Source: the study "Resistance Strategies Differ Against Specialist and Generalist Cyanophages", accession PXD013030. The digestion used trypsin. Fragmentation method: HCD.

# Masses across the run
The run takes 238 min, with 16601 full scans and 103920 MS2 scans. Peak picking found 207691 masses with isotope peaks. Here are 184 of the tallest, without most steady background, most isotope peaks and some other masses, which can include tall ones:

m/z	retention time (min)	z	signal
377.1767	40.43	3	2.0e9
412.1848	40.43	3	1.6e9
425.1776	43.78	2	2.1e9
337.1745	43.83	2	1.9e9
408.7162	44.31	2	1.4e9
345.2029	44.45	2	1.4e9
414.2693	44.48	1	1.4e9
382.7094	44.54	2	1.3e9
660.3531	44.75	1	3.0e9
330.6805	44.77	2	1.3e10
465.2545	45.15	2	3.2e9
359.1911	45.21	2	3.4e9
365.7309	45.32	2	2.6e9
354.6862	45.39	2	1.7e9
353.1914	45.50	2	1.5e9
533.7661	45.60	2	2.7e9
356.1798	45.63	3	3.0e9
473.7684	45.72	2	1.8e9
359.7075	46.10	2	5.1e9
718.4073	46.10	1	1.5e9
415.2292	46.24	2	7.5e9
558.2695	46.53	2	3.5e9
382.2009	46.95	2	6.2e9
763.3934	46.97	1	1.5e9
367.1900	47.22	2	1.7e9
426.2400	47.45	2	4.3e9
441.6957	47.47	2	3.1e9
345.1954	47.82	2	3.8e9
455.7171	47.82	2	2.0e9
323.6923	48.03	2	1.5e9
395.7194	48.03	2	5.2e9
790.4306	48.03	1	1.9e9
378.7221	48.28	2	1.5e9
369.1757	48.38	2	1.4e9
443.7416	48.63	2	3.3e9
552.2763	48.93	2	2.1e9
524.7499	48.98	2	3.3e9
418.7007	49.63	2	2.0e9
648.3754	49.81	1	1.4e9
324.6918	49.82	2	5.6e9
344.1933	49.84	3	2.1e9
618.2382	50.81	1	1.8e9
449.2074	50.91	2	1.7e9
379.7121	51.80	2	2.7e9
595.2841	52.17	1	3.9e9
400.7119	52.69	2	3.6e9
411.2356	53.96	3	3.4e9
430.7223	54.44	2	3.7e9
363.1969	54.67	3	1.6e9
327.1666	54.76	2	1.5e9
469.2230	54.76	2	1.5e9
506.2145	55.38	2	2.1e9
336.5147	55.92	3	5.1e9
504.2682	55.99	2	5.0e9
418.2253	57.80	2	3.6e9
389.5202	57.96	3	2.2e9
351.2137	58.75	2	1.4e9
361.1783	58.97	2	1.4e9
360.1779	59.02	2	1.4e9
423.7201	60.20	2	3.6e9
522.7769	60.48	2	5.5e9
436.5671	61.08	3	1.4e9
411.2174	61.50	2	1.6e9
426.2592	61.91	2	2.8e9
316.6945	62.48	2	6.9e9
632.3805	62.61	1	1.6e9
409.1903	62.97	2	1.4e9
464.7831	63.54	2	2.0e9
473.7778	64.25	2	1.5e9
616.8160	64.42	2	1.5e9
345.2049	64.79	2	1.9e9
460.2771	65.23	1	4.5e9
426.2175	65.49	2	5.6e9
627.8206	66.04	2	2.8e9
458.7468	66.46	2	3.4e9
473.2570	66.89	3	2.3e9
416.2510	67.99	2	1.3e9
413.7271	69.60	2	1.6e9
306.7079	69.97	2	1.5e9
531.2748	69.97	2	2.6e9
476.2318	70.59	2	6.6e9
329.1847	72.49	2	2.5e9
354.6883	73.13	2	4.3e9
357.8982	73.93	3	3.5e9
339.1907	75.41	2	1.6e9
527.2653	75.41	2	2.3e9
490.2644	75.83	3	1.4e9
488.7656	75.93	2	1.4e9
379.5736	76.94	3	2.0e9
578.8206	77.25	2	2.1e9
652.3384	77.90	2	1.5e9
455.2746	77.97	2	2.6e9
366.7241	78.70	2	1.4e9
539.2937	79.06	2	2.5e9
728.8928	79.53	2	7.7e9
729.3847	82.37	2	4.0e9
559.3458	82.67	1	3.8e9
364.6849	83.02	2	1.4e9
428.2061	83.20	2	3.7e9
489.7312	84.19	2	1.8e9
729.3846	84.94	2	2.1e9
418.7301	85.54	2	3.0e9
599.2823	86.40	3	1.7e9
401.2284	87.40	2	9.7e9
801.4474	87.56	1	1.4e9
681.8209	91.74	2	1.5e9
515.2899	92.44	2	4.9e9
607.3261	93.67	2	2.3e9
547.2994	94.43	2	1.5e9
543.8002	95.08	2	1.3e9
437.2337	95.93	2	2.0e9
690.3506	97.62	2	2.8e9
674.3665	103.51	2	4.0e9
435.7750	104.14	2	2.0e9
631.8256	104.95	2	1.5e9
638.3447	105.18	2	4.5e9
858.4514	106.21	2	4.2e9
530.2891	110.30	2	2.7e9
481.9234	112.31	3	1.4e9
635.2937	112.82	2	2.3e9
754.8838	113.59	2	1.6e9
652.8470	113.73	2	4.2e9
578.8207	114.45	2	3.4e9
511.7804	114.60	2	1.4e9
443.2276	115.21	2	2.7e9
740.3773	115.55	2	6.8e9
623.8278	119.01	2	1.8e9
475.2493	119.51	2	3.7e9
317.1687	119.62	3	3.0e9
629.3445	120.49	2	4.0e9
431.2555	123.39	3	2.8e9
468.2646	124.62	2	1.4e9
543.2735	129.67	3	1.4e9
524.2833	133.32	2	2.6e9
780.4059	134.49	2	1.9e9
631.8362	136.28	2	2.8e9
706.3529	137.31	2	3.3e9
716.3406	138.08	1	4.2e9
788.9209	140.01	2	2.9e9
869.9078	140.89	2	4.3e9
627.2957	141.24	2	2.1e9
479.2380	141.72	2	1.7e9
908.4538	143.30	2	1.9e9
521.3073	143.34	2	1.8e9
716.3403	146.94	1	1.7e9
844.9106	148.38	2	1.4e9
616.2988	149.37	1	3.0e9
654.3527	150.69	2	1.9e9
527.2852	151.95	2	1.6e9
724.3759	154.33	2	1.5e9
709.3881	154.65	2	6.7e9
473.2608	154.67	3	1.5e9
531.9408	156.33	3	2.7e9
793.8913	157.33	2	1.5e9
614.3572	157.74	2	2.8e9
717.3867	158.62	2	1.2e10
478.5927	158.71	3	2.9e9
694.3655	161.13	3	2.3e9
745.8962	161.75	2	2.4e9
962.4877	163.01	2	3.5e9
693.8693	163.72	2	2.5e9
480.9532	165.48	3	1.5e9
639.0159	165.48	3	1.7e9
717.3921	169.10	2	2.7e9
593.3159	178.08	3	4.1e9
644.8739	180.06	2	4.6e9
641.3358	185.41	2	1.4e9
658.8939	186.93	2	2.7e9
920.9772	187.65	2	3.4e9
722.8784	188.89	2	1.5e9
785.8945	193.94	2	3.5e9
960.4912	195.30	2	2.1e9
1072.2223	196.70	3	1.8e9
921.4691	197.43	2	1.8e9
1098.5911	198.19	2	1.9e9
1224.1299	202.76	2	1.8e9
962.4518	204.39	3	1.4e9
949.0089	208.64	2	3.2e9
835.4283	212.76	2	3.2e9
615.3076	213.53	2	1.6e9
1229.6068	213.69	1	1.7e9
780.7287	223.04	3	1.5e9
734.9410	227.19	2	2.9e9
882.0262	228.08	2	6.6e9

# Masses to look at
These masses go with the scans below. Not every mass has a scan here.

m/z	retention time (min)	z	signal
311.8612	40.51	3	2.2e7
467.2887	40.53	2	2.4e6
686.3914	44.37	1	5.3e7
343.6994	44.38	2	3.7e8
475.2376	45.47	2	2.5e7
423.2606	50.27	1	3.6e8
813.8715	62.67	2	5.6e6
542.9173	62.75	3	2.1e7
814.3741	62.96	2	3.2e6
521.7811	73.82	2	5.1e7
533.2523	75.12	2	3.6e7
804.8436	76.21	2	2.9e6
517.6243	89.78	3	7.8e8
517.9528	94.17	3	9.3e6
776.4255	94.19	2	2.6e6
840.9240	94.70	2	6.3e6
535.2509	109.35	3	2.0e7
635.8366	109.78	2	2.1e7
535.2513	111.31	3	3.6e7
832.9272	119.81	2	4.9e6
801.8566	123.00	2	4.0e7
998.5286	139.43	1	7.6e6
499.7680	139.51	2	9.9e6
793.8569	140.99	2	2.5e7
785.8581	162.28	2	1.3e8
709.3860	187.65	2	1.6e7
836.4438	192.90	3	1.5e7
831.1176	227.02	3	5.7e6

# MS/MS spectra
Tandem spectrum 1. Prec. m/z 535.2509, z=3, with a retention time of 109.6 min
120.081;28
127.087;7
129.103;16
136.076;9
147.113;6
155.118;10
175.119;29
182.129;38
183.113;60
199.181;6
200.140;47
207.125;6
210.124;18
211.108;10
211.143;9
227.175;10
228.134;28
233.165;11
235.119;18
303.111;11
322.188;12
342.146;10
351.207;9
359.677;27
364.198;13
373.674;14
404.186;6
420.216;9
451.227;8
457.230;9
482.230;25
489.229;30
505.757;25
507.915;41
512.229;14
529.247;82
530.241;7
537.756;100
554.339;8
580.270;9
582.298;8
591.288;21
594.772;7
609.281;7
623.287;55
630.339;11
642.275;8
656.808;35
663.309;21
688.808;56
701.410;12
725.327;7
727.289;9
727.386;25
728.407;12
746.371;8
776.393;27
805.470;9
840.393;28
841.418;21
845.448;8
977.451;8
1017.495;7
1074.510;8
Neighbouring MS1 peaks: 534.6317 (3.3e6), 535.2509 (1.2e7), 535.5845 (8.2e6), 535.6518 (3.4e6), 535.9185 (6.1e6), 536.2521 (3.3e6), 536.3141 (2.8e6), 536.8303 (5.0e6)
Peptide call: QVMGNPHLM[+15.9949]EFER, probability 0.99
Assigned peaks: imm. F = 120.08; y1 = 175.12; a2 = 200.14; int. PH-CO = 207.13; b2-H2O = 210.12; b2-NH3 = 211.11; b2 = 228.13; int. PH = 235.12; int. MGN = 303.11; b3-NH3 = 342.15; b7-H2O 2+ = 373.67; y3 = 451.23; y7-CH4SO 2+ = 457.23; y7 2+ = 489.23; y8-CH4SO 2+ = 505.76; b5-H2O = 512.23; precursor-H2O 3+ = 529.25; b5 = 530.24; y8 2+ = 537.76; y4 = 580.27; y10-CH4SO 2+ = 591.29; y9 2+ = 594.77; b6-H2O = 609.28; y10 2+ = 623.29; b11-NH3 2+ = 642.28; y11-CH4SO 2+ = 656.81; y5-CH4SO = 663.31; y11 2+ = 688.81; y6-CH4SO = 776.39; y6 = 840.39; y7 = 977.45; y8 = 1074.51

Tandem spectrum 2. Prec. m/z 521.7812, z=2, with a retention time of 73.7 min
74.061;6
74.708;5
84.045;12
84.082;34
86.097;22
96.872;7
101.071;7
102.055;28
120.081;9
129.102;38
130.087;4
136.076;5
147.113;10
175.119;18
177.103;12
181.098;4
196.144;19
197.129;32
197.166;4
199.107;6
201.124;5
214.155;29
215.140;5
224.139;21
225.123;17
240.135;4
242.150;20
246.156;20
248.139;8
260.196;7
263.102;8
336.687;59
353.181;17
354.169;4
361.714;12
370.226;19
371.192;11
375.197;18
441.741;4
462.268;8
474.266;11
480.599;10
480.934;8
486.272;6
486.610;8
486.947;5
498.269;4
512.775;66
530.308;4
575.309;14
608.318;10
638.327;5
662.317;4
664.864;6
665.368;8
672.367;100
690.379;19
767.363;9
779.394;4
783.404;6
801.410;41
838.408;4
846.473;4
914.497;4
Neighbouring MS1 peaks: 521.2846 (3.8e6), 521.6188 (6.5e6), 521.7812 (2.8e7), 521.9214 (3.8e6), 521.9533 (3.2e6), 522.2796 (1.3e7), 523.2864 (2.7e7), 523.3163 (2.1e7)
Peptide call: QLEPTVEAR, probability 0.99
Assigned peaks: imm. T = 74.06; imm. E-H2O = 84.05; imm. L/I = 86.10; a1 = 101.07; imm. E = 102.06; y1 = 175.12; int. PT-H2O = 181.10; int. PT = 199.11; int. TV = 201.12; a2 = 214.16; b2-H2O = 224.14; b2-NH3 = 225.12; b2 = 242.15; y2 = 246.16; y6 2+ = 336.69; b3-H2O = 353.18; b3-NH3 = 354.17; b3 = 371.19; y3 = 375.20; y4 = 474.27; precursor-H2O 2+ = 512.78; y5 = 575.31; y6 = 672.37; b7-H2O = 779.39; y7-H2O = 783.40; y7 = 801.41; y8 = 914.50

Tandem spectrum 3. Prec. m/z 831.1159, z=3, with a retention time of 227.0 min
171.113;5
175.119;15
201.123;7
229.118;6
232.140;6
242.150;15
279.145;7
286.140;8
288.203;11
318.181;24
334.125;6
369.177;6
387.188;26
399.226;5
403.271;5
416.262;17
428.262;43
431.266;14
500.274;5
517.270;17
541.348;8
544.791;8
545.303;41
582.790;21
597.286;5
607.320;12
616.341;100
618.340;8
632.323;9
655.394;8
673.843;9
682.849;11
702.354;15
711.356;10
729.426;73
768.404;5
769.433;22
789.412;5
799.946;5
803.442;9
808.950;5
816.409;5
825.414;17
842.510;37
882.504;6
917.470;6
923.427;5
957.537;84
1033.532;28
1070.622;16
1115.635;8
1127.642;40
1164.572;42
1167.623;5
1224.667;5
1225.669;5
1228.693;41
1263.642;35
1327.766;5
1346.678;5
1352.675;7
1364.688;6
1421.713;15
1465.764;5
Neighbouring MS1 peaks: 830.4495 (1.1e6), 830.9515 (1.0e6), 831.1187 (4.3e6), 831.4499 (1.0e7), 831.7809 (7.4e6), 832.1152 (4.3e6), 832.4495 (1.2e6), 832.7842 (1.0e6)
Peptide call: IQVEHPVTEMVTGIDLIAEQLR, probability 0.99
Assigned peaks: int. GI = 171.11; y1 = 175.12; int. VT = 201.12; int. VE = 229.12; b2 = 242.15; int. GID = 286.14; y2 = 288.20; int. TGID = 387.19; int. GIDL = 399.23; y3 = 416.26; b9 2+ = 517.27; y4 = 545.30; b10 2+ = 582.79; b5 = 607.32; y5 = 616.34; b11 2+ = 632.32; b12-H2O 2+ = 673.84; b12 2+ = 682.85; b13-H2O 2+ = 702.35; b13 2+ = 711.36; y6 = 729.43; b7 = 803.44; b15-H2O 2+ = 816.41; b15 2+ = 825.41; y7 = 842.51; y8 = 957.54; b9 = 1033.53; y9 = 1070.62; y10 = 1127.64; b10 = 1164.57; y11 = 1228.69; b11 = 1263.64; y12 = 1327.77; b12-H2O = 1346.68; b12 = 1364.69; b13 = 1421.71

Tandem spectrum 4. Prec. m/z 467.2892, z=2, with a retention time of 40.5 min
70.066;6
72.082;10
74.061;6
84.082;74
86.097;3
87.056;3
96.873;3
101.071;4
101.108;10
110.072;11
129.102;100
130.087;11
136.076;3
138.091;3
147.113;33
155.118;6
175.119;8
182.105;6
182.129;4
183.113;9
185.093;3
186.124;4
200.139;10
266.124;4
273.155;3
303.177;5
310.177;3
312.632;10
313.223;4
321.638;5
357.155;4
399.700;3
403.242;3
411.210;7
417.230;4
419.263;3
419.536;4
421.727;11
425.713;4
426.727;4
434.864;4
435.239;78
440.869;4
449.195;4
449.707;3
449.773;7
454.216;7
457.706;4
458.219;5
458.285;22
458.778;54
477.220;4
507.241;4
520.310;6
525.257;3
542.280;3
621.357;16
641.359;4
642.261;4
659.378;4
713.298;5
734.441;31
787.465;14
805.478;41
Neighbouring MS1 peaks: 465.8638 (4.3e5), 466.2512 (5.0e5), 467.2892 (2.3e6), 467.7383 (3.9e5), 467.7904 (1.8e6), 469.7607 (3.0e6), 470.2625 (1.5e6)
Peptide call: KALTTSGKK, probability 0.99
Assigned peaks: imm. T = 74.06; imm. K-NH3 = 84.08; imm. L/I = 86.10; a1 = 101.11; y1-H2O = 129.10; y1-NH3 = 130.09; y1 = 147.11; b2-H2O = 182.13; b2-NH3 = 183.11; b2 = 200.14; int. SGK = 273.16; b3 = 313.22; y8 2+ = 403.24; y4 = 419.26; precursor-H2O 2+ = 458.29; precursor-NH3 2+ = 458.78; y5 = 520.31; y6 = 621.36; b7-H2O = 641.36; b7 = 659.38; y7 = 734.44; b8 = 787.47; y8 = 805.48

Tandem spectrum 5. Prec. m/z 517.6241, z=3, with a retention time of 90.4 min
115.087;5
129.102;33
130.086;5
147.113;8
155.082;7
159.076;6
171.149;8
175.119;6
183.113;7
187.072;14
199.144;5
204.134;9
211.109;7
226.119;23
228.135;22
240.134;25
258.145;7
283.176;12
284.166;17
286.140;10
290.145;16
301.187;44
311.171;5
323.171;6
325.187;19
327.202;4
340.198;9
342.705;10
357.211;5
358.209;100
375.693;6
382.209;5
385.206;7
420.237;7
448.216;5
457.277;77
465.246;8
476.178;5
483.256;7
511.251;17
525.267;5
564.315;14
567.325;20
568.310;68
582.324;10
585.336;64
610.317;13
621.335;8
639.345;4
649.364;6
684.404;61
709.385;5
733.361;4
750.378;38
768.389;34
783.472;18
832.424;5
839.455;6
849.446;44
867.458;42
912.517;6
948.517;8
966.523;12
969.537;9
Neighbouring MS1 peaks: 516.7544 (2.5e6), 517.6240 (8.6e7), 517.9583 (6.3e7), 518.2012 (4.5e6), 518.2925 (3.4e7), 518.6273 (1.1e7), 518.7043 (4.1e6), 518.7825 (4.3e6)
Peptide call: EKPQVGEVVQVGPGK, probability 0.99
Assigned peaks: y1-H2O = 129.10; y1-NH3 = 130.09; y1 = 147.11; int. GP = 155.08; int. GE-CO = 159.08; int. VV-CO = 171.15; int. GE = 187.07; int. VV = 199.14; y2 = 204.13; int. PQ = 226.12; int. QV = 228.14; b2-H2O = 240.13; b2 = 258.15; y3-H2O = 283.18; int. VGE = 286.14; y3 = 301.19; b6-H2O 2+ = 311.17; int. PQV = 325.19; a3 = 327.20; y4-H2O = 340.20; y7 2+ = 342.71; y4 = 358.21; b7-H2O 2+ = 375.69; int. PQVG = 382.21; int. VGEV = 385.21; y5 = 457.28; b4-H2O = 465.25; b4 = 483.26; int. PQVGE = 511.25; b5-H2O = 564.32; y6-NH3 = 568.31; b5 = 582.32; y6 = 585.34; int. PQVGEV = 610.32; b6-H2O = 621.34; b6 = 639.35; y7 = 684.40; b7-H2O = 750.38; b7 = 768.39; y8 = 783.47; b8-H2O = 849.45; b8 = 867.46; y9 = 912.52; b9-H2O = 948.52; b9 = 966.52; y10 = 969.54

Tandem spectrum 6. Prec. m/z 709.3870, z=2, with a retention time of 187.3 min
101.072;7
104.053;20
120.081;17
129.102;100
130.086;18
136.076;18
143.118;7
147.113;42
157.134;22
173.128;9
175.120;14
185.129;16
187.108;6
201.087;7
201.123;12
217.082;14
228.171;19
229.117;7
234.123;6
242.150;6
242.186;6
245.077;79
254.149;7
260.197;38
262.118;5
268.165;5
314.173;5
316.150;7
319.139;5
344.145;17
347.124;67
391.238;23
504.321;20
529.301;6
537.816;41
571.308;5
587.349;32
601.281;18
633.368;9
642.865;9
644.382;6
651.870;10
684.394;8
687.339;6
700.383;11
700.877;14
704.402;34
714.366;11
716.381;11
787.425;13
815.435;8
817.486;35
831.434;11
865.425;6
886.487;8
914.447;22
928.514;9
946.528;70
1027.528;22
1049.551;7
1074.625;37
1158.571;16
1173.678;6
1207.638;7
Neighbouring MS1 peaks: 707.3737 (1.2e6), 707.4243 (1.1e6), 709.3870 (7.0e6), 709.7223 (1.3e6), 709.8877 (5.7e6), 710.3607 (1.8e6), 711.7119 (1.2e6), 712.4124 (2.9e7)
Peptide call: DEVKEIAEIMLK, probability 0.99
Assigned peaks: imm. M = 104.05; y1-H2O = 129.10; y1-NH3 = 130.09; y1 = 147.11; int. IA-CO = 157.13; int. IA = 185.13; int. AE = 201.09; int. EV-CO = 201.12; a2 = 217.08; int. VK = 228.17; int. EV = 229.12; y2-H2O = 242.19; b2 = 245.08; y2 = 260.20; int. EIA = 314.17; a3 = 316.15; b3 = 344.15; y3 = 391.24; y4 = 504.32; y9-NH3 2+ = 529.30; y9 2+ = 537.82; y10 2+ = 587.35; b5 = 601.28; y5 = 633.37; y11-H2O 2+ = 642.87; y11 2+ = 651.87; precursor-H2O 2+ = 700.38; precursor-NH3 2+ = 700.88; y6 = 704.40; b6 = 714.37; y7 = 817.49; b8 = 914.45; y8-H2O = 928.51; y8 = 946.53; b9 = 1027.53; y9 = 1074.63; b10 = 1158.57

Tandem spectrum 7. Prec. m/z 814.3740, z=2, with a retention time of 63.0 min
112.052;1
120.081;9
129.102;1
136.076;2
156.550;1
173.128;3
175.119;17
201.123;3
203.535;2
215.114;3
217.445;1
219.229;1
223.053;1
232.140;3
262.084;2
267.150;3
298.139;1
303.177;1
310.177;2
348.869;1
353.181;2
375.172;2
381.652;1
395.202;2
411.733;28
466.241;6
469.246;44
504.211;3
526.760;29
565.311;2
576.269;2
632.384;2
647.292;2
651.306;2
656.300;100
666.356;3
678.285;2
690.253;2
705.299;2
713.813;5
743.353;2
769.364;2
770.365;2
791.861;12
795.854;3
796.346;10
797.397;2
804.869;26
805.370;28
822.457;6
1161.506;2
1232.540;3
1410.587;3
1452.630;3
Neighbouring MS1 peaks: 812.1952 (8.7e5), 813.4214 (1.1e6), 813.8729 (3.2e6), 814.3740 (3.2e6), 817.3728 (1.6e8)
Peptide call: VTDGSDDDRTVAYGR with an M+1 precursor, probability 0.99
Assigned peaks: imm. Y = 136.08; a2 = 173.13; y1 = 175.12; b2 = 201.12; y2-NH3 = 215.11; y2 = 232.14; b3-H2O = 298.14; y3 = 395.20; y7 2+ = 411.73; y4 = 466.24; y8 2+ = 469.25; y9 2+ = 526.76; y5 = 565.31; y12-H2O 2+ = 647.29; y12 2+ = 656.30; y6 = 666.36; b7 = 690.25; y13-NH3 2+ = 705.30; y13 2+ = 713.81; precursor-H2O 2+ = 804.87; precursor-H2O 2+ 13C = 805.37; y7 = 822.46; b11 = 1161.51; b12 = 1232.54; b14 = 1452.63

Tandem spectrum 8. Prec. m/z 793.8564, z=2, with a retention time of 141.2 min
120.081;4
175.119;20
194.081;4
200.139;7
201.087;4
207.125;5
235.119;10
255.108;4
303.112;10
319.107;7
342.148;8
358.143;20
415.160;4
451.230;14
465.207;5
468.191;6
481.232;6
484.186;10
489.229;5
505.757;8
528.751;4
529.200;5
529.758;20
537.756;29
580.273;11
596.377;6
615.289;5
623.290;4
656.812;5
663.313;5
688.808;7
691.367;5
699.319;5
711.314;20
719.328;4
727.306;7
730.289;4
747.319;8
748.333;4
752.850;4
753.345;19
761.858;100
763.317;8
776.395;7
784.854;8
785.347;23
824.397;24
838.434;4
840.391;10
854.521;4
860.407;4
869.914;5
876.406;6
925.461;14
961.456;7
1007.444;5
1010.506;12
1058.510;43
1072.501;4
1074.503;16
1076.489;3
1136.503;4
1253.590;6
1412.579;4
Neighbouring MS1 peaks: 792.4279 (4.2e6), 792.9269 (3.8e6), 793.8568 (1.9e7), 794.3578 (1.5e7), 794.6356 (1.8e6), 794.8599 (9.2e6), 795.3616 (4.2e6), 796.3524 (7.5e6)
Relative to scan 1, this peptide measures about 17.03 Da lighter. Recurring here: scan 1's y1, y3, y4 and y11 2+.
Peptide call: [-17.0265]-QVM[+15.9949]GNPHLMEFER, probability 0.99
Assigned peaks: imm. F = 120.08; y1 = 175.12; b2-NH3 = 194.08; int. PH-CO = 207.13; int. PH = 235.12; int. M[+15.9949]GN = 319.11; b3 = 358.14; b4 = 415.16; y3 = 451.23; b5-CH4SO = 465.21; y7 2+ = 481.23; y8 2+ = 529.76; y4 = 580.27; y10 2+ = 615.29; y11-CH4SO 2+ = 656.81; y11 2+ = 688.81; b7-CH4SO = 699.32; y5 = 711.31; precursor-CH4SO 2+ = 761.86; b7 = 763.32; precursor-H2O 2+ = 784.85; precursor-NH3 2+ = 785.35; y6 = 824.40; b8 = 876.41; y7 = 961.46; b9 = 1007.44; y8 = 1058.51

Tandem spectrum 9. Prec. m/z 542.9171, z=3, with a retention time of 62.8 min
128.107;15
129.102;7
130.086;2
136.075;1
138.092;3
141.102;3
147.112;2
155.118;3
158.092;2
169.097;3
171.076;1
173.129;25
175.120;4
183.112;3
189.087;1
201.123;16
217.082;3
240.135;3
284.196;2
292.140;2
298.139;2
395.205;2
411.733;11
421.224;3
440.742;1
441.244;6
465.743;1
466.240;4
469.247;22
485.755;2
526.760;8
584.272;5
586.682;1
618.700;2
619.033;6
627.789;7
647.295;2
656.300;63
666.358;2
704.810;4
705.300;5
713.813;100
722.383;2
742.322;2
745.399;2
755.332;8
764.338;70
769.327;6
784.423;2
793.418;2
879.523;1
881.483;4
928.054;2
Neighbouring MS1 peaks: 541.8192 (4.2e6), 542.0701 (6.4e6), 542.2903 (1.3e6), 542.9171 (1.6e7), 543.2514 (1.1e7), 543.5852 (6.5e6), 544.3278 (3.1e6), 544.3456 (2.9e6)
Peptide call: VTDGSDDDRTVAYGR, probability 0.99
Assigned peaks: imm. Y = 136.08; y1-NH3 = 158.09; a2 = 173.13; y1 = 175.12; b2-H2O = 183.11; int. TD-CO = 189.09; b2 = 201.12; int. TD = 217.08; b3-H2O = 298.14; y3 = 395.21; y7 2+ = 411.73; y4 = 466.24; y8 2+ = 469.25; y9 2+ = 526.76; y10 2+ = 584.27; y11 2+ = 627.79; y12-H2O 2+ = 647.30; y12 2+ = 656.30; y6 = 666.36; y13-H2O 2+ = 704.81; y13-NH3 2+ = 705.30; y13 2+ = 713.81; y14-H2O 2+ = 755.33; y14 2+ = 764.34

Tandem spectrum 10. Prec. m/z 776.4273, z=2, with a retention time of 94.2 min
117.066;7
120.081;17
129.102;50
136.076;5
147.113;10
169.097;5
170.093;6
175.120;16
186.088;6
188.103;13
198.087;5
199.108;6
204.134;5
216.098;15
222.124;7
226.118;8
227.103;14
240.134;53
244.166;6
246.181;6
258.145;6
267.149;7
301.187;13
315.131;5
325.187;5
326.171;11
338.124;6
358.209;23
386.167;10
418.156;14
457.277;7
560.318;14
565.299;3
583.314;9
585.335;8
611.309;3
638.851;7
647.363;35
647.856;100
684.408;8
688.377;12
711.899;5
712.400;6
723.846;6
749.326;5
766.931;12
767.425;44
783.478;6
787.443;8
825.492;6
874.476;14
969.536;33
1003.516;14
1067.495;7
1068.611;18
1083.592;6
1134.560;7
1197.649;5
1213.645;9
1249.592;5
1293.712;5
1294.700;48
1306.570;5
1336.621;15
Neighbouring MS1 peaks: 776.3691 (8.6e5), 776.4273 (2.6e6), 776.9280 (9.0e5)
Against scan 5, this peptide measures about 0.99 Da heavier. The peaks in common include that scan's y2, y3, y4, y5, y6, y7, y8 and y10. Shifted by that mass: scan 5's b5 to 583.31.
Peptide call: EKPQ[+0.9840]VGEVVQVGPGK, probability 0.99
Assigned peaks: y1-H2O = 129.10; y1 = 147.11; int. PQ[+0.9840]-CO = 199.11; y2 = 204.13; int. PQ[+0.9840] = 227.10; b2-H2O = 240.13; b2 = 258.15; y3 = 301.19; int. PQ[+0.9840]V = 326.17; y4 = 358.21; y5 = 457.28; b5-H2O = 565.30; b5 = 583.31; y6 = 585.34; y13-H2O 2+ = 638.85; y13 2+ = 647.86; y7 = 684.41; y14 2+ = 711.90; y14 2+ 13C = 712.40; precursor-H2O 2+ = 767.43; y8 = 783.48; y10 = 969.54; y11 = 1068.61; y12 = 1197.65; y13 = 1294.70

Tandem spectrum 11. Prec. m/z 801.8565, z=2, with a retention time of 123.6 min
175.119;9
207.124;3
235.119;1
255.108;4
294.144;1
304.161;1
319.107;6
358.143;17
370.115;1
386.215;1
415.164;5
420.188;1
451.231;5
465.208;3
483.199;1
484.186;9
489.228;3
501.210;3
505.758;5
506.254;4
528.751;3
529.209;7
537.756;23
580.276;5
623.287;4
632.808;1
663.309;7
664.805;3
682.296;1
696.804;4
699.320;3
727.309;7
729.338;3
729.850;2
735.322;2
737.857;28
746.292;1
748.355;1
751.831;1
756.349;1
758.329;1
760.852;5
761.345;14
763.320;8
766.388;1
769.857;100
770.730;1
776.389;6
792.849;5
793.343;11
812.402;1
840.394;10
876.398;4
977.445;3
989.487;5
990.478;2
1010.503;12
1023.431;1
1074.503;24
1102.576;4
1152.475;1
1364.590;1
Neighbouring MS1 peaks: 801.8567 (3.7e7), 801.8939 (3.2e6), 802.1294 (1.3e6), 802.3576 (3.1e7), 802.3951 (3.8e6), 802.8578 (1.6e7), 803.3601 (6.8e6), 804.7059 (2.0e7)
Compared with scan 8, this peptide measures about 16.00 Da heavier. Recurring here: that scan's b3, b4, b7, b8, y1, y3 and y4. Shifted by that mass, divided by the ion's charge: that scan's b9 to 1023.43, y5 to 727.31, y6 to 840.39, y7 to 977.45, y7 2+ to 489.23.
Peptide call: [-17.0265]-QVM[+15.9949]GNPHLM[+15.9949]EFER, probability 0.99
Assigned peaks: y1 = 175.12; b3-CH4SO = 294.14; y2 = 304.16; int. M[+15.9949]GN = 319.11; b3 = 358.14; b4 = 415.16; y3 = 451.23; b5-CH4SO = 465.21; y7 2+ = 489.23; a5 = 501.21; y8-CH4SO 2+ = 505.76; y8-H2O 2+ = 528.75; b5 = 529.21; y8 2+ = 537.76; y4 = 580.28; y10 2+ = 623.29; y5-CH4SO = 663.31; y11-CH4SO 2+ = 664.81; y11 2+ = 696.80; b7-CH4SO = 699.32; y5 = 727.31; a7 = 735.32; b7-NH3 = 746.29; b7 = 763.32; precursor-CH4SO 2+ = 769.86; y6-CH4SO = 776.39; precursor-H2O 2+ = 792.85; precursor-NH3 2+ = 793.34; b8-CH4SO = 812.40; y6 = 840.39; b8 = 876.40; y7 = 977.45; y8-CH4SO = 1010.50; b9 = 1023.43; y8 = 1074.50; b10 = 1152.48; b12-CH4SO = 1364.59

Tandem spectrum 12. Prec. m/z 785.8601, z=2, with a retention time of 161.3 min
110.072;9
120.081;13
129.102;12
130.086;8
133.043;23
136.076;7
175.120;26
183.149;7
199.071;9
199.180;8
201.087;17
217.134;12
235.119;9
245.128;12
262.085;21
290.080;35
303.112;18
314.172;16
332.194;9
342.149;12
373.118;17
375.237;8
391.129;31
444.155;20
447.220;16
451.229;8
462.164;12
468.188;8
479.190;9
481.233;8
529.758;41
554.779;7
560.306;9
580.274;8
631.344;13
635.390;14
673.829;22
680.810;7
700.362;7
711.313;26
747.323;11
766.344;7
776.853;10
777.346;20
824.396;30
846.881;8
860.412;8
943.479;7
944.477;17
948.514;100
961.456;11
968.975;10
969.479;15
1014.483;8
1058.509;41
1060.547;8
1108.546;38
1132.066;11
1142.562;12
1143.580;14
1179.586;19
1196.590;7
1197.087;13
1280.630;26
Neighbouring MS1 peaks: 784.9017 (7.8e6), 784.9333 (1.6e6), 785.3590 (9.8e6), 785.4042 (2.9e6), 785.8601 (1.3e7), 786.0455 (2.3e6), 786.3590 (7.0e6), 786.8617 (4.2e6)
Against scan 8, the neutral mass is about 15.99 Da lighter. Shared peaks include scan 8's y3, y4, y5, y6, y7, y7 2+, y8 and y8 2+. Shifted by that mass, divided by the ion's charge: that scan's b3 to 342.15, b7 to 747.32, b8 to 860.41, y11 2+ to 680.81.
Peptide call: [-17.0265]-QVMGNPHLMEFER, probability 0.99
Assigned peaks: imm. H = 110.07; imm. F = 120.08; y1 = 175.12; int. MGN = 303.11; b3 = 342.15; y3 = 451.23; y7 2+ = 481.23; y8 2+ = 529.76; y4 = 580.27; y11 2+ = 680.81; y5 = 711.31; b7 = 747.32; precursor-H2O 2+ = 776.85; precursor-NH3 2+ = 777.35; y6 = 824.40; b8 = 860.41; y7 = 961.46; y8 = 1058.51

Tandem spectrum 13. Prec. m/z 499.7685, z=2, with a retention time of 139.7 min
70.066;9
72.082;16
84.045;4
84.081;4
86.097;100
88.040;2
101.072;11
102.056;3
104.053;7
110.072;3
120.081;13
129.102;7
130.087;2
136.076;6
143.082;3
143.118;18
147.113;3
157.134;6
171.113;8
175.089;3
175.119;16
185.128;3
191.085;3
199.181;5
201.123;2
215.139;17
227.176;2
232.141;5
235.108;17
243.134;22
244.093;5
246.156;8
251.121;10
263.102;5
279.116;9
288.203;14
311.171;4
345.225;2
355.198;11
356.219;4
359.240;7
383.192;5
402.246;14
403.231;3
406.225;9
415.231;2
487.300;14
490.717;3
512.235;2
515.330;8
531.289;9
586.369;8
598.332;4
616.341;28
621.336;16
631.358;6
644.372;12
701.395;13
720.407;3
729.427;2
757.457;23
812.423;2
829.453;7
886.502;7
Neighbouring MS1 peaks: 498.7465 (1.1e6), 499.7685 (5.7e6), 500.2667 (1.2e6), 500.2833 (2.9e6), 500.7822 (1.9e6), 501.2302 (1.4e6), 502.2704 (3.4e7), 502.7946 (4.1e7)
Peptide call: [-17.0265]-QSAIEQLAR, probability 0.99
Assigned peaks: a1 = 84.05; imm. L/I = 86.10; imm. Q = 101.07; imm. E = 102.06; y1 = 175.12; y2 = 246.16; a4 = 355.20; y3 = 359.24; b4 = 383.19; y4 = 487.30; b5 = 512.24; y5-H2O = 598.33; y5 = 616.34; y6 = 729.43
Apparently also in the isolation window: GLQDALGLGR (2+), giving b2 = 171.11; y2 = 232.14; y3 = 345.23; y4 = 402.25; y5 = 515.33; y6 = 586.37; y7 = 701.40; y8 = 829.45

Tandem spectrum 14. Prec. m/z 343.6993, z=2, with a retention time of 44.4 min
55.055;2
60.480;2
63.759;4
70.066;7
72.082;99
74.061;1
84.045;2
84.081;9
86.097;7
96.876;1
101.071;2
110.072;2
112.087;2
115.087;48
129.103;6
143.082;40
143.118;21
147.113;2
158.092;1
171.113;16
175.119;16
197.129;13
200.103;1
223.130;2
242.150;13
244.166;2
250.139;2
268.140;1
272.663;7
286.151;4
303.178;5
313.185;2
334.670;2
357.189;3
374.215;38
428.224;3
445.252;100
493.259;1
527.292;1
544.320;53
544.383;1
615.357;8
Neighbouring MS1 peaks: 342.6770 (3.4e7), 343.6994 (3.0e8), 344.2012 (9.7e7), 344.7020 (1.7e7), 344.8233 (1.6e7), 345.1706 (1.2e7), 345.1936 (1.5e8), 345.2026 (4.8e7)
Peptide call: AAVAAQR, probability 0.90
Assigned peaks: imm. V = 72.08; imm. Q-NH3 = 84.05; imm. Q = 101.07; imm. R-NH3 = 112.09; a2 = 115.09; b2 = 143.08; int. AV-CO = 143.12; y1-NH3 = 158.09; int. AV = 171.11; y1 = 175.12; int. AQ = 200.10; y4 2+ = 223.13; b3 = 242.15; y5 2+ = 272.66; y2-NH3 = 286.15; y2 = 303.18; b4 = 313.19; y3-NH3 = 357.19; y3 = 374.22; y4-NH3 = 428.22; y4 = 445.25; y5-NH3 = 527.29; y5 = 544.32; y6 = 615.36

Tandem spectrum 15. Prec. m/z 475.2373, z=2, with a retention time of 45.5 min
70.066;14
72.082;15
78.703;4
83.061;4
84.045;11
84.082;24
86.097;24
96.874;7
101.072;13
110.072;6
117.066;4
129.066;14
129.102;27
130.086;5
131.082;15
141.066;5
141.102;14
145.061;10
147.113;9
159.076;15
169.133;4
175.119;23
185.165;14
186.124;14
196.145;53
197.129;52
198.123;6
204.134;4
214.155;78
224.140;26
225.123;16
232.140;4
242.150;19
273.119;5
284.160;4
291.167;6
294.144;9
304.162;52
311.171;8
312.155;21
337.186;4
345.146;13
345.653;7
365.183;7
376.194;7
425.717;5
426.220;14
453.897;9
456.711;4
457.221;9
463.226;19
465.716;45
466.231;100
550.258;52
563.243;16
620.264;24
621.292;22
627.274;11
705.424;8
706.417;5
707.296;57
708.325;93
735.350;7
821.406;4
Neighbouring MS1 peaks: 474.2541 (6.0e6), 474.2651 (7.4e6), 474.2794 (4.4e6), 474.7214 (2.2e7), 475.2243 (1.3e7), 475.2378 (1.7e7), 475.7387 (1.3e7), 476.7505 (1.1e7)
Peptide call: QISASSSNR, probability 0.99
Assigned peaks: imm. Q-NH3 = 84.05; imm. L/I = 86.10; a1 = 101.07; int. SA-CO = 131.08; int. SA-H2O = 141.07; int. SA = 159.08; y1 = 175.12; a2 = 214.16; b2-H2O = 224.14; b2-NH3 = 225.12; b2 = 242.15; b3-H2O = 311.17; b3-NH3 = 312.16; y3 = 376.19; y4 = 463.23; precursor-H2O 2+ = 466.23; y5 = 550.26; y6 = 621.29; y7 = 708.33; y8 = 821.41

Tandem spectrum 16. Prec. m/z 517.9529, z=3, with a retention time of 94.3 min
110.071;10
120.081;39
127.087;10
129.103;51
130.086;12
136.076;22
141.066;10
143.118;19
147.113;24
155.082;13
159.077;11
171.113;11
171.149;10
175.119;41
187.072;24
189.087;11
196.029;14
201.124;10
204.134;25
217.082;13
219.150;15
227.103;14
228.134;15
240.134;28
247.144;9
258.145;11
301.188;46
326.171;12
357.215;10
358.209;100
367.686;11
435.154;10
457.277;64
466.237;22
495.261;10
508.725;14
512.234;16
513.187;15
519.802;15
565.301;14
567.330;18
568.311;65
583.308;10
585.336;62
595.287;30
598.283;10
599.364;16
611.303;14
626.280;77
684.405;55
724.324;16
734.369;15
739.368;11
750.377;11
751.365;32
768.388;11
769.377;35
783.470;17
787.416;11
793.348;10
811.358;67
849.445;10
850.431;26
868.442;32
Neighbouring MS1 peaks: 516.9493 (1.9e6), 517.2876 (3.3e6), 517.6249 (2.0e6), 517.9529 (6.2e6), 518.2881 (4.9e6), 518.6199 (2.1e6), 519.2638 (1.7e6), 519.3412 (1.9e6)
Same neutral mass as scan 10, at another charge and at about the same time. Shared peaks include scan 10's y1, y2, y3, y4, y5, y6, y7 and y8.
Peptide call: EKPQ[+0.9840]VGEVVQVGPGK, probability 0.95
Assigned peaks: int. GP-CO = 127.09; y1-H2O = 129.10; y1-NH3 = 130.09; y1 = 147.11; int. GP = 155.08; int. GE-CO = 159.08; int. GE = 187.07; y2 = 204.13; int. PQ[+0.9840] = 227.10; int. VQ = 228.13; b2-H2O = 240.13; b2 = 258.15; y3 = 301.19; int. PQ[+0.9840]V = 326.17; y4 = 358.21; y5 = 457.28; int. PQ[+0.9840]VGE = 512.23; b5-H2O = 565.30; y6-NH3 = 568.31; b5 = 583.31; y6 = 585.34; int. PQ[+0.9840]VGEV = 611.30; y7 = 684.41; b7-H2O = 751.37; b7 = 769.38; y8 = 783.47; b8-H2O = 850.43; b8 = 868.44

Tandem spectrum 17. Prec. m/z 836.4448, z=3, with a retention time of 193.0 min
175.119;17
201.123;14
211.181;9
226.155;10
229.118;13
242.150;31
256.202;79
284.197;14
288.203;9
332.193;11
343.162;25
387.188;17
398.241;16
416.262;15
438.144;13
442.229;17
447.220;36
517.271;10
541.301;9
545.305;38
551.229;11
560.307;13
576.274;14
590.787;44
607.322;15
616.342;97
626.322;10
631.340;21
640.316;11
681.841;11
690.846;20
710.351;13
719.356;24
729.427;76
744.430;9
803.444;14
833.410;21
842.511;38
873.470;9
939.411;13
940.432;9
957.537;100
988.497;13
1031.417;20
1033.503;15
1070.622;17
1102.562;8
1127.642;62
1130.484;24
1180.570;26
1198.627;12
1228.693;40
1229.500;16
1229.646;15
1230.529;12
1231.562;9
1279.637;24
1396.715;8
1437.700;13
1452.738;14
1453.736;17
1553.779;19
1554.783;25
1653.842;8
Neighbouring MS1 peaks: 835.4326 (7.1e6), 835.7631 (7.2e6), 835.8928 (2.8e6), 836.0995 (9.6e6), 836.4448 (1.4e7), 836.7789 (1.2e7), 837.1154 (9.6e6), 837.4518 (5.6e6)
Compared with scan 3, this peptide measures about 15.99 Da heavier. The peaks in common include that scan's y4, y5, y6, y7, y8, y9, y10 and y11. Shifted by that mass, divided by the ion's charge: scan 3's b10 to 1180.57, b10 2+ to 590.79, b11 to 1279.64, b11 2+ to 640.32, b12 2+ to 690.85.
Peptide call: IQVEHPVTEM[+15.9949]VTGIDLIAEQLR, probability 0.99
Assigned peaks: y1 = 175.12; int. VT = 201.12; int. VE = 229.12; b2 = 242.15; y2 = 288.20; int. TGID = 387.19; y3 = 416.26; int. IAEQ = 442.23; b9 2+ = 517.27; y4 = 545.31; b10 2+ = 590.79; b5 = 607.32; y5 = 616.34; b11 2+ = 640.32; b12-H2O 2+ = 681.84; b12 2+ = 690.85; b13-H2O 2+ = 710.35; b13 2+ = 719.36; y6 = 729.43; b7 = 803.44; b15 2+ = 833.41; y7 = 842.51; y8 = 957.54; y9 = 1070.62; y10 = 1127.64; b10 = 1180.57; y11 = 1228.69; b11 = 1279.64; b13 = 1437.70

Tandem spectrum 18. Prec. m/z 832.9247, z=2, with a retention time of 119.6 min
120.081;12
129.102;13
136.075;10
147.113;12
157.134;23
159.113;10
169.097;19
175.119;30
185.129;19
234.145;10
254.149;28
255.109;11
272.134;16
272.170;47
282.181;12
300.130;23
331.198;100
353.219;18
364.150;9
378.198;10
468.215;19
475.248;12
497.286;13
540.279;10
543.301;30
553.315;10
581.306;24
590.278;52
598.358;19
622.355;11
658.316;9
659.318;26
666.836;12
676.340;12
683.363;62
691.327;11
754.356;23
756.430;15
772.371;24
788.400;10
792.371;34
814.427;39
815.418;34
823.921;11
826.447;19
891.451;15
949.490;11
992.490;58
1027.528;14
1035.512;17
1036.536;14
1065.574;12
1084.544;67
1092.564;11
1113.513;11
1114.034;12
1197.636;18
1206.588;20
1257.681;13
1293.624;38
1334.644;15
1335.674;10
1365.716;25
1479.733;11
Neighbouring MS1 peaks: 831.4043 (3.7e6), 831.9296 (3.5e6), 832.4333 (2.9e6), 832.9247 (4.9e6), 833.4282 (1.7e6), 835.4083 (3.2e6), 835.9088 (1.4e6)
Peptide call: GGGGAPAIGGGSPMPAVPSK, probability 0.90
Assigned peaks: y1-H2O = 129.10; y1 = 147.11; y2 = 234.15; a5 = 272.13; int. PAI = 282.18; b5 = 300.13; y3 = 331.20; int. APAI = 353.22; b7 = 468.22; b8 = 581.31; y6 = 598.36; y15 2+ = 683.36; precursor-H2O 2+ = 823.92; y8 = 826.45; y11 = 1027.53; y12 = 1084.54; y13 = 1197.64; b17 = 1334.64; y15 = 1365.72

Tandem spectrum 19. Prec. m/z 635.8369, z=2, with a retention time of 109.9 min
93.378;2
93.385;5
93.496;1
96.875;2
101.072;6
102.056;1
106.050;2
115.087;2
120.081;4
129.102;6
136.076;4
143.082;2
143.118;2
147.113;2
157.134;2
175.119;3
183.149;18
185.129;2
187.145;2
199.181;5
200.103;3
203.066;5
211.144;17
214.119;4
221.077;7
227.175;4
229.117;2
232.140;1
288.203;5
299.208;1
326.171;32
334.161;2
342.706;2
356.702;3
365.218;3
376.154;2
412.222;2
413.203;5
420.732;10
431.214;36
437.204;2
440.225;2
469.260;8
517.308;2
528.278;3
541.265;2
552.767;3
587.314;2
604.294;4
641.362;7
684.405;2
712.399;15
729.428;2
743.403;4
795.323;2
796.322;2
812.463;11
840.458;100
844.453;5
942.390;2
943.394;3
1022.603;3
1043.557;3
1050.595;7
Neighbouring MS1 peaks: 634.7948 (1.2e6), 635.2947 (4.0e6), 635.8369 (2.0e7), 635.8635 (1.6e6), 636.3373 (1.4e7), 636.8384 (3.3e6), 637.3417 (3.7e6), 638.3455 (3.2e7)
Peptide call: LREELAQPLDS, probability 0.99
Assigned peaks: imm. Q = 101.07; imm. E = 102.06; y1 = 106.05; int. LA-CO = 157.13; int. PL-CO = 183.15; int. LA = 185.13; int. AQ = 200.10; y2-H2O = 203.07; int. PL = 211.14; y2 = 221.08; int. LD = 229.12; int. PLD = 326.17; y3 = 334.16; b6 2+ = 356.70; b7-NH3 2+ = 412.22; y4-H2O = 413.20; b7 2+ = 420.73; y4 = 431.21; b8 2+ = 469.26; b4 = 528.28; y5-H2O = 541.27; b5 = 641.36; a6 = 684.41; b6 = 712.40; a7 = 812.46; b7 = 840.46; a9 = 1022.60; b9 = 1050.60

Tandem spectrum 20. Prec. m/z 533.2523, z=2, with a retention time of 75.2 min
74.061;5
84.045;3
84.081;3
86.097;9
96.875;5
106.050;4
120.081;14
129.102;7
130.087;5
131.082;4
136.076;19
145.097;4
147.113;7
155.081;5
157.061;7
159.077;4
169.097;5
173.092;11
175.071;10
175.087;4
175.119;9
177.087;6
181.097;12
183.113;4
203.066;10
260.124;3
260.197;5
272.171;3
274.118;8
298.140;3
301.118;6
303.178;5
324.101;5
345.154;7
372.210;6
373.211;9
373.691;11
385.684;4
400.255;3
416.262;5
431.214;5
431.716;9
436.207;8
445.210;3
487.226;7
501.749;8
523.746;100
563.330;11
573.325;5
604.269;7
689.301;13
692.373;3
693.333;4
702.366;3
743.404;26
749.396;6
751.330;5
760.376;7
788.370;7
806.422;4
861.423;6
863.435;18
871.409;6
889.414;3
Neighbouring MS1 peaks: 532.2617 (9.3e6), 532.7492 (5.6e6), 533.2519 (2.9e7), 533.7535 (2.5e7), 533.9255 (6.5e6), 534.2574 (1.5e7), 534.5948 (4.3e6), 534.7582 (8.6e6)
Peptide call: SDGGGEFIQR, probability 0.99
Assigned peaks: imm. E-H2O = 84.05; imm. L/I = 86.10; imm. F = 120.08; a2 = 175.07; y1 = 175.12; b2 = 203.07; y2 = 303.18; y3 = 416.26; y4 = 563.33; y5 = 692.37; y6 = 749.40; y7 = 806.42; y8 = 863.44

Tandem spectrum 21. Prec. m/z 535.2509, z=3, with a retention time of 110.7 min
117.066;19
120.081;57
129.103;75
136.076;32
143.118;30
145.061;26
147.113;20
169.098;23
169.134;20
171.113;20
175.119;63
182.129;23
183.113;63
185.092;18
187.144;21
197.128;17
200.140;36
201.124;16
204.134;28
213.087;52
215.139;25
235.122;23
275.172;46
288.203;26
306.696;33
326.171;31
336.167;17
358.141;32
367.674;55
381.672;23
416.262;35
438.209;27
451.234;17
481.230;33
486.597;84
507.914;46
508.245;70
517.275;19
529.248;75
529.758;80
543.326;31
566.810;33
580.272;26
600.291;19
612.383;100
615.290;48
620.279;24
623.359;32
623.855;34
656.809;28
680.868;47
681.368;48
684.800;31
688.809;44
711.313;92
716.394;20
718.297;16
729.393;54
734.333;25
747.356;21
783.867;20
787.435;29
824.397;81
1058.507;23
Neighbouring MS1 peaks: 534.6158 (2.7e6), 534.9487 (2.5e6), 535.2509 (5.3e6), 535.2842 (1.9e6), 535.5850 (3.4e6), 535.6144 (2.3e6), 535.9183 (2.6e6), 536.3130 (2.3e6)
The same precursor as scan 1. A modification may sit on another residue here, which would move the fragments between the two sites. The peaks in common include scan 1's y1, y3, y4 and y11 2+.
Peptide call: QVM[+15.9949]GNPHLMEFER, probability 0.99
Assigned peaks: imm. F = 120.08; y1 = 175.12; a2 = 200.14; b3-NH3 = 358.14; b7-H2O 2+ = 381.67; b8-H2O 2+ = 438.21; y3 = 451.23; y7 2+ = 481.23; precursor-H2O 3+ = 529.25; y8 2+ = 529.76; y4 = 580.27; y10 2+ = 615.29; y11-CH4SO 2+ = 656.81; y11 2+ = 688.81; y5 = 711.31; y6 = 824.40; y8 = 1058.51

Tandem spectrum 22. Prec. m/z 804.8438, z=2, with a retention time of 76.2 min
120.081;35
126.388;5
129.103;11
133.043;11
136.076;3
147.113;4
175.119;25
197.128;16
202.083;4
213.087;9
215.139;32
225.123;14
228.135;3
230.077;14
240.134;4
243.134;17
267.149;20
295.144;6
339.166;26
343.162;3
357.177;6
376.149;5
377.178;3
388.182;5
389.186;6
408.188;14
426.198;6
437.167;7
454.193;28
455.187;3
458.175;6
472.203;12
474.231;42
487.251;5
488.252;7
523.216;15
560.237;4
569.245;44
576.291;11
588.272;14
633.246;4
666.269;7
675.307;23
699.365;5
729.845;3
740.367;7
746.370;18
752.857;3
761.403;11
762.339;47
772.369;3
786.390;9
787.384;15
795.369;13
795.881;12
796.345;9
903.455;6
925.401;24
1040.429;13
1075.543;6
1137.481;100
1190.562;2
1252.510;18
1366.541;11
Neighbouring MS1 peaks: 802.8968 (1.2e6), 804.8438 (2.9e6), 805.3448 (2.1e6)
Peptide call: ELNDPDYSSNPSDR, probability 0.99
Assigned peaks: imm. Y = 136.08; y1 = 175.12; int. SN = 202.08; int. DP = 213.09; a2 = 215.14; b2-H2O = 225.12; int. LN = 228.14; int. ND = 230.08; b2 = 243.13; b3-H2O = 339.17; int. LND = 343.16; b3 = 357.18; int. PDY = 376.15; y3 = 377.18; b4-H2O = 454.19; b4 = 472.20; y4 = 474.23; y10-H2O 2+ = 560.24; y10 2+ = 569.25; y5 = 588.27; b6-H2O = 666.27; y6 = 675.31; y7 = 762.34; y8 = 925.40; y9 = 1040.43; y10 = 1137.48; y11 = 1252.51; y12 = 1366.54

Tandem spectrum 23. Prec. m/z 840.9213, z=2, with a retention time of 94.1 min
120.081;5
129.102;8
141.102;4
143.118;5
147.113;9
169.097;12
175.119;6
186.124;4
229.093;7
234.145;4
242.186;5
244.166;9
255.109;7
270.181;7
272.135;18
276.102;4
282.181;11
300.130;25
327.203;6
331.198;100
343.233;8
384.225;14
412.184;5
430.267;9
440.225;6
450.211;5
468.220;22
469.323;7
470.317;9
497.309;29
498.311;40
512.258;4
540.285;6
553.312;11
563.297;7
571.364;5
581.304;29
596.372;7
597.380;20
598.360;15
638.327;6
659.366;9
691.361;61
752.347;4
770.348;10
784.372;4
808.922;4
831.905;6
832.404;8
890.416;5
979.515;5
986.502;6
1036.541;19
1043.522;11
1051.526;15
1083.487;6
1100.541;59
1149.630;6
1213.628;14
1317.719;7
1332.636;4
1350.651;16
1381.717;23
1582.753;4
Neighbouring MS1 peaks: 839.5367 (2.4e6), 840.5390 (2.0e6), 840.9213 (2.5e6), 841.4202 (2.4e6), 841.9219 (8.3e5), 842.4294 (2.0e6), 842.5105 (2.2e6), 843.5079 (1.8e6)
Against scan 18, this peptide measures about 15.99 Da heavier. Recurring here: that scan's b5, b7, b8, y1, y2, y3 and y6. Shifted by that mass: scan 18's b17 to 1350.65, y11 to 1043.52, y12 to 1100.54, y13 to 1213.63, y15 to 1381.72.
Peptide call: GGGGAPAIGGGSPM[+15.9949]PAVPSK, probability 0.99
Assigned peaks: y1-H2O = 129.10; int. AP-CO = 141.10; y1 = 147.11; int. AP = 169.10; b4 = 229.09; y2 = 234.15; a5 = 272.14; int. PAI = 282.18; b5 = 300.13; y3 = 331.20; y4 = 430.27; a7 = 440.23; b7-H2O = 450.21; b7 = 468.22; a8 = 553.31; b8-H2O = 563.30; b8 = 581.30; y6 = 598.36; b9 = 638.33; y15-CH4SO 2+ = 659.37; y15 2+ = 691.36; precursor-CH4SO 2+ = 808.92; precursor-NH3 2+ = 832.40; y10 = 986.50; y12-CH4SO = 1036.54; y11 = 1043.52; b14 = 1083.49; y12 = 1100.54; y13-CH4SO = 1149.63; y13 = 1213.63; y15-CH4SO = 1317.72; b17-H2O = 1332.64; b17 = 1350.65; y15 = 1381.72

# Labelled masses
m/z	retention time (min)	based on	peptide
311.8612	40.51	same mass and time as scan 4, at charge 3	KALTTSGKK
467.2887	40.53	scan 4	KALTTSGKK
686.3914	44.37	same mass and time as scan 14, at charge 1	AAVAAQR
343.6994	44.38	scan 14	AAVAAQR
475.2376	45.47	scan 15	QISASSSNR
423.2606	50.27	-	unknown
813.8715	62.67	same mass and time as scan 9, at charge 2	VTDGSDDDRTVAYGR
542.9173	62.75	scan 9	VTDGSDDDRTVAYGR
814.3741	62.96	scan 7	VTDGSDDDRTVAYGR with an M+1 precursor
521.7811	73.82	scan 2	QLEPTVEAR
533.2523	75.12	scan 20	SDGGGEFIQR
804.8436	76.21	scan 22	ELNDPDYSSNPSDR
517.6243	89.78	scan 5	EKPQVGEVVQVGPGK
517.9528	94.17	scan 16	EKPQ[+0.9840]VGEVVQVGPGK
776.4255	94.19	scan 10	EKPQ[+0.9840]VGEVVQVGPGK
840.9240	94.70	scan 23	GGGGAPAIGGGSPM[+15.9949]PAVPSK
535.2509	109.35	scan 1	QVMGNPHLM[+15.9949]EFER
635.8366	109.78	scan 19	LREELAQPLDS
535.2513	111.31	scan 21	QVM[+15.9949]GNPHLMEFER
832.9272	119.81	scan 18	GGGGAPAIGGGSPMPAVPSK
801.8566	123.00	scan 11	[-17.0265]-QVM[+15.9949]GNPHLM[+15.9949]EFER
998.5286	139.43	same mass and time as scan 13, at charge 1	[-17.0265]-QSAIEQLAR
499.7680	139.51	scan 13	[-17.0265]-QSAIEQLAR
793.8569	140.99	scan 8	[-17.0265]-QVM[+15.9949]GNPHLMEFER
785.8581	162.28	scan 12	[-17.0265]-QVMGNPHLMEFER
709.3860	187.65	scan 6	DEVKEIAEIMLK
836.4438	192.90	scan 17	IQVEHPVTEM[+15.9949]VTGIDLIAEQLR
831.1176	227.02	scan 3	IQVEHPVTEMVTGIDLIAEQLR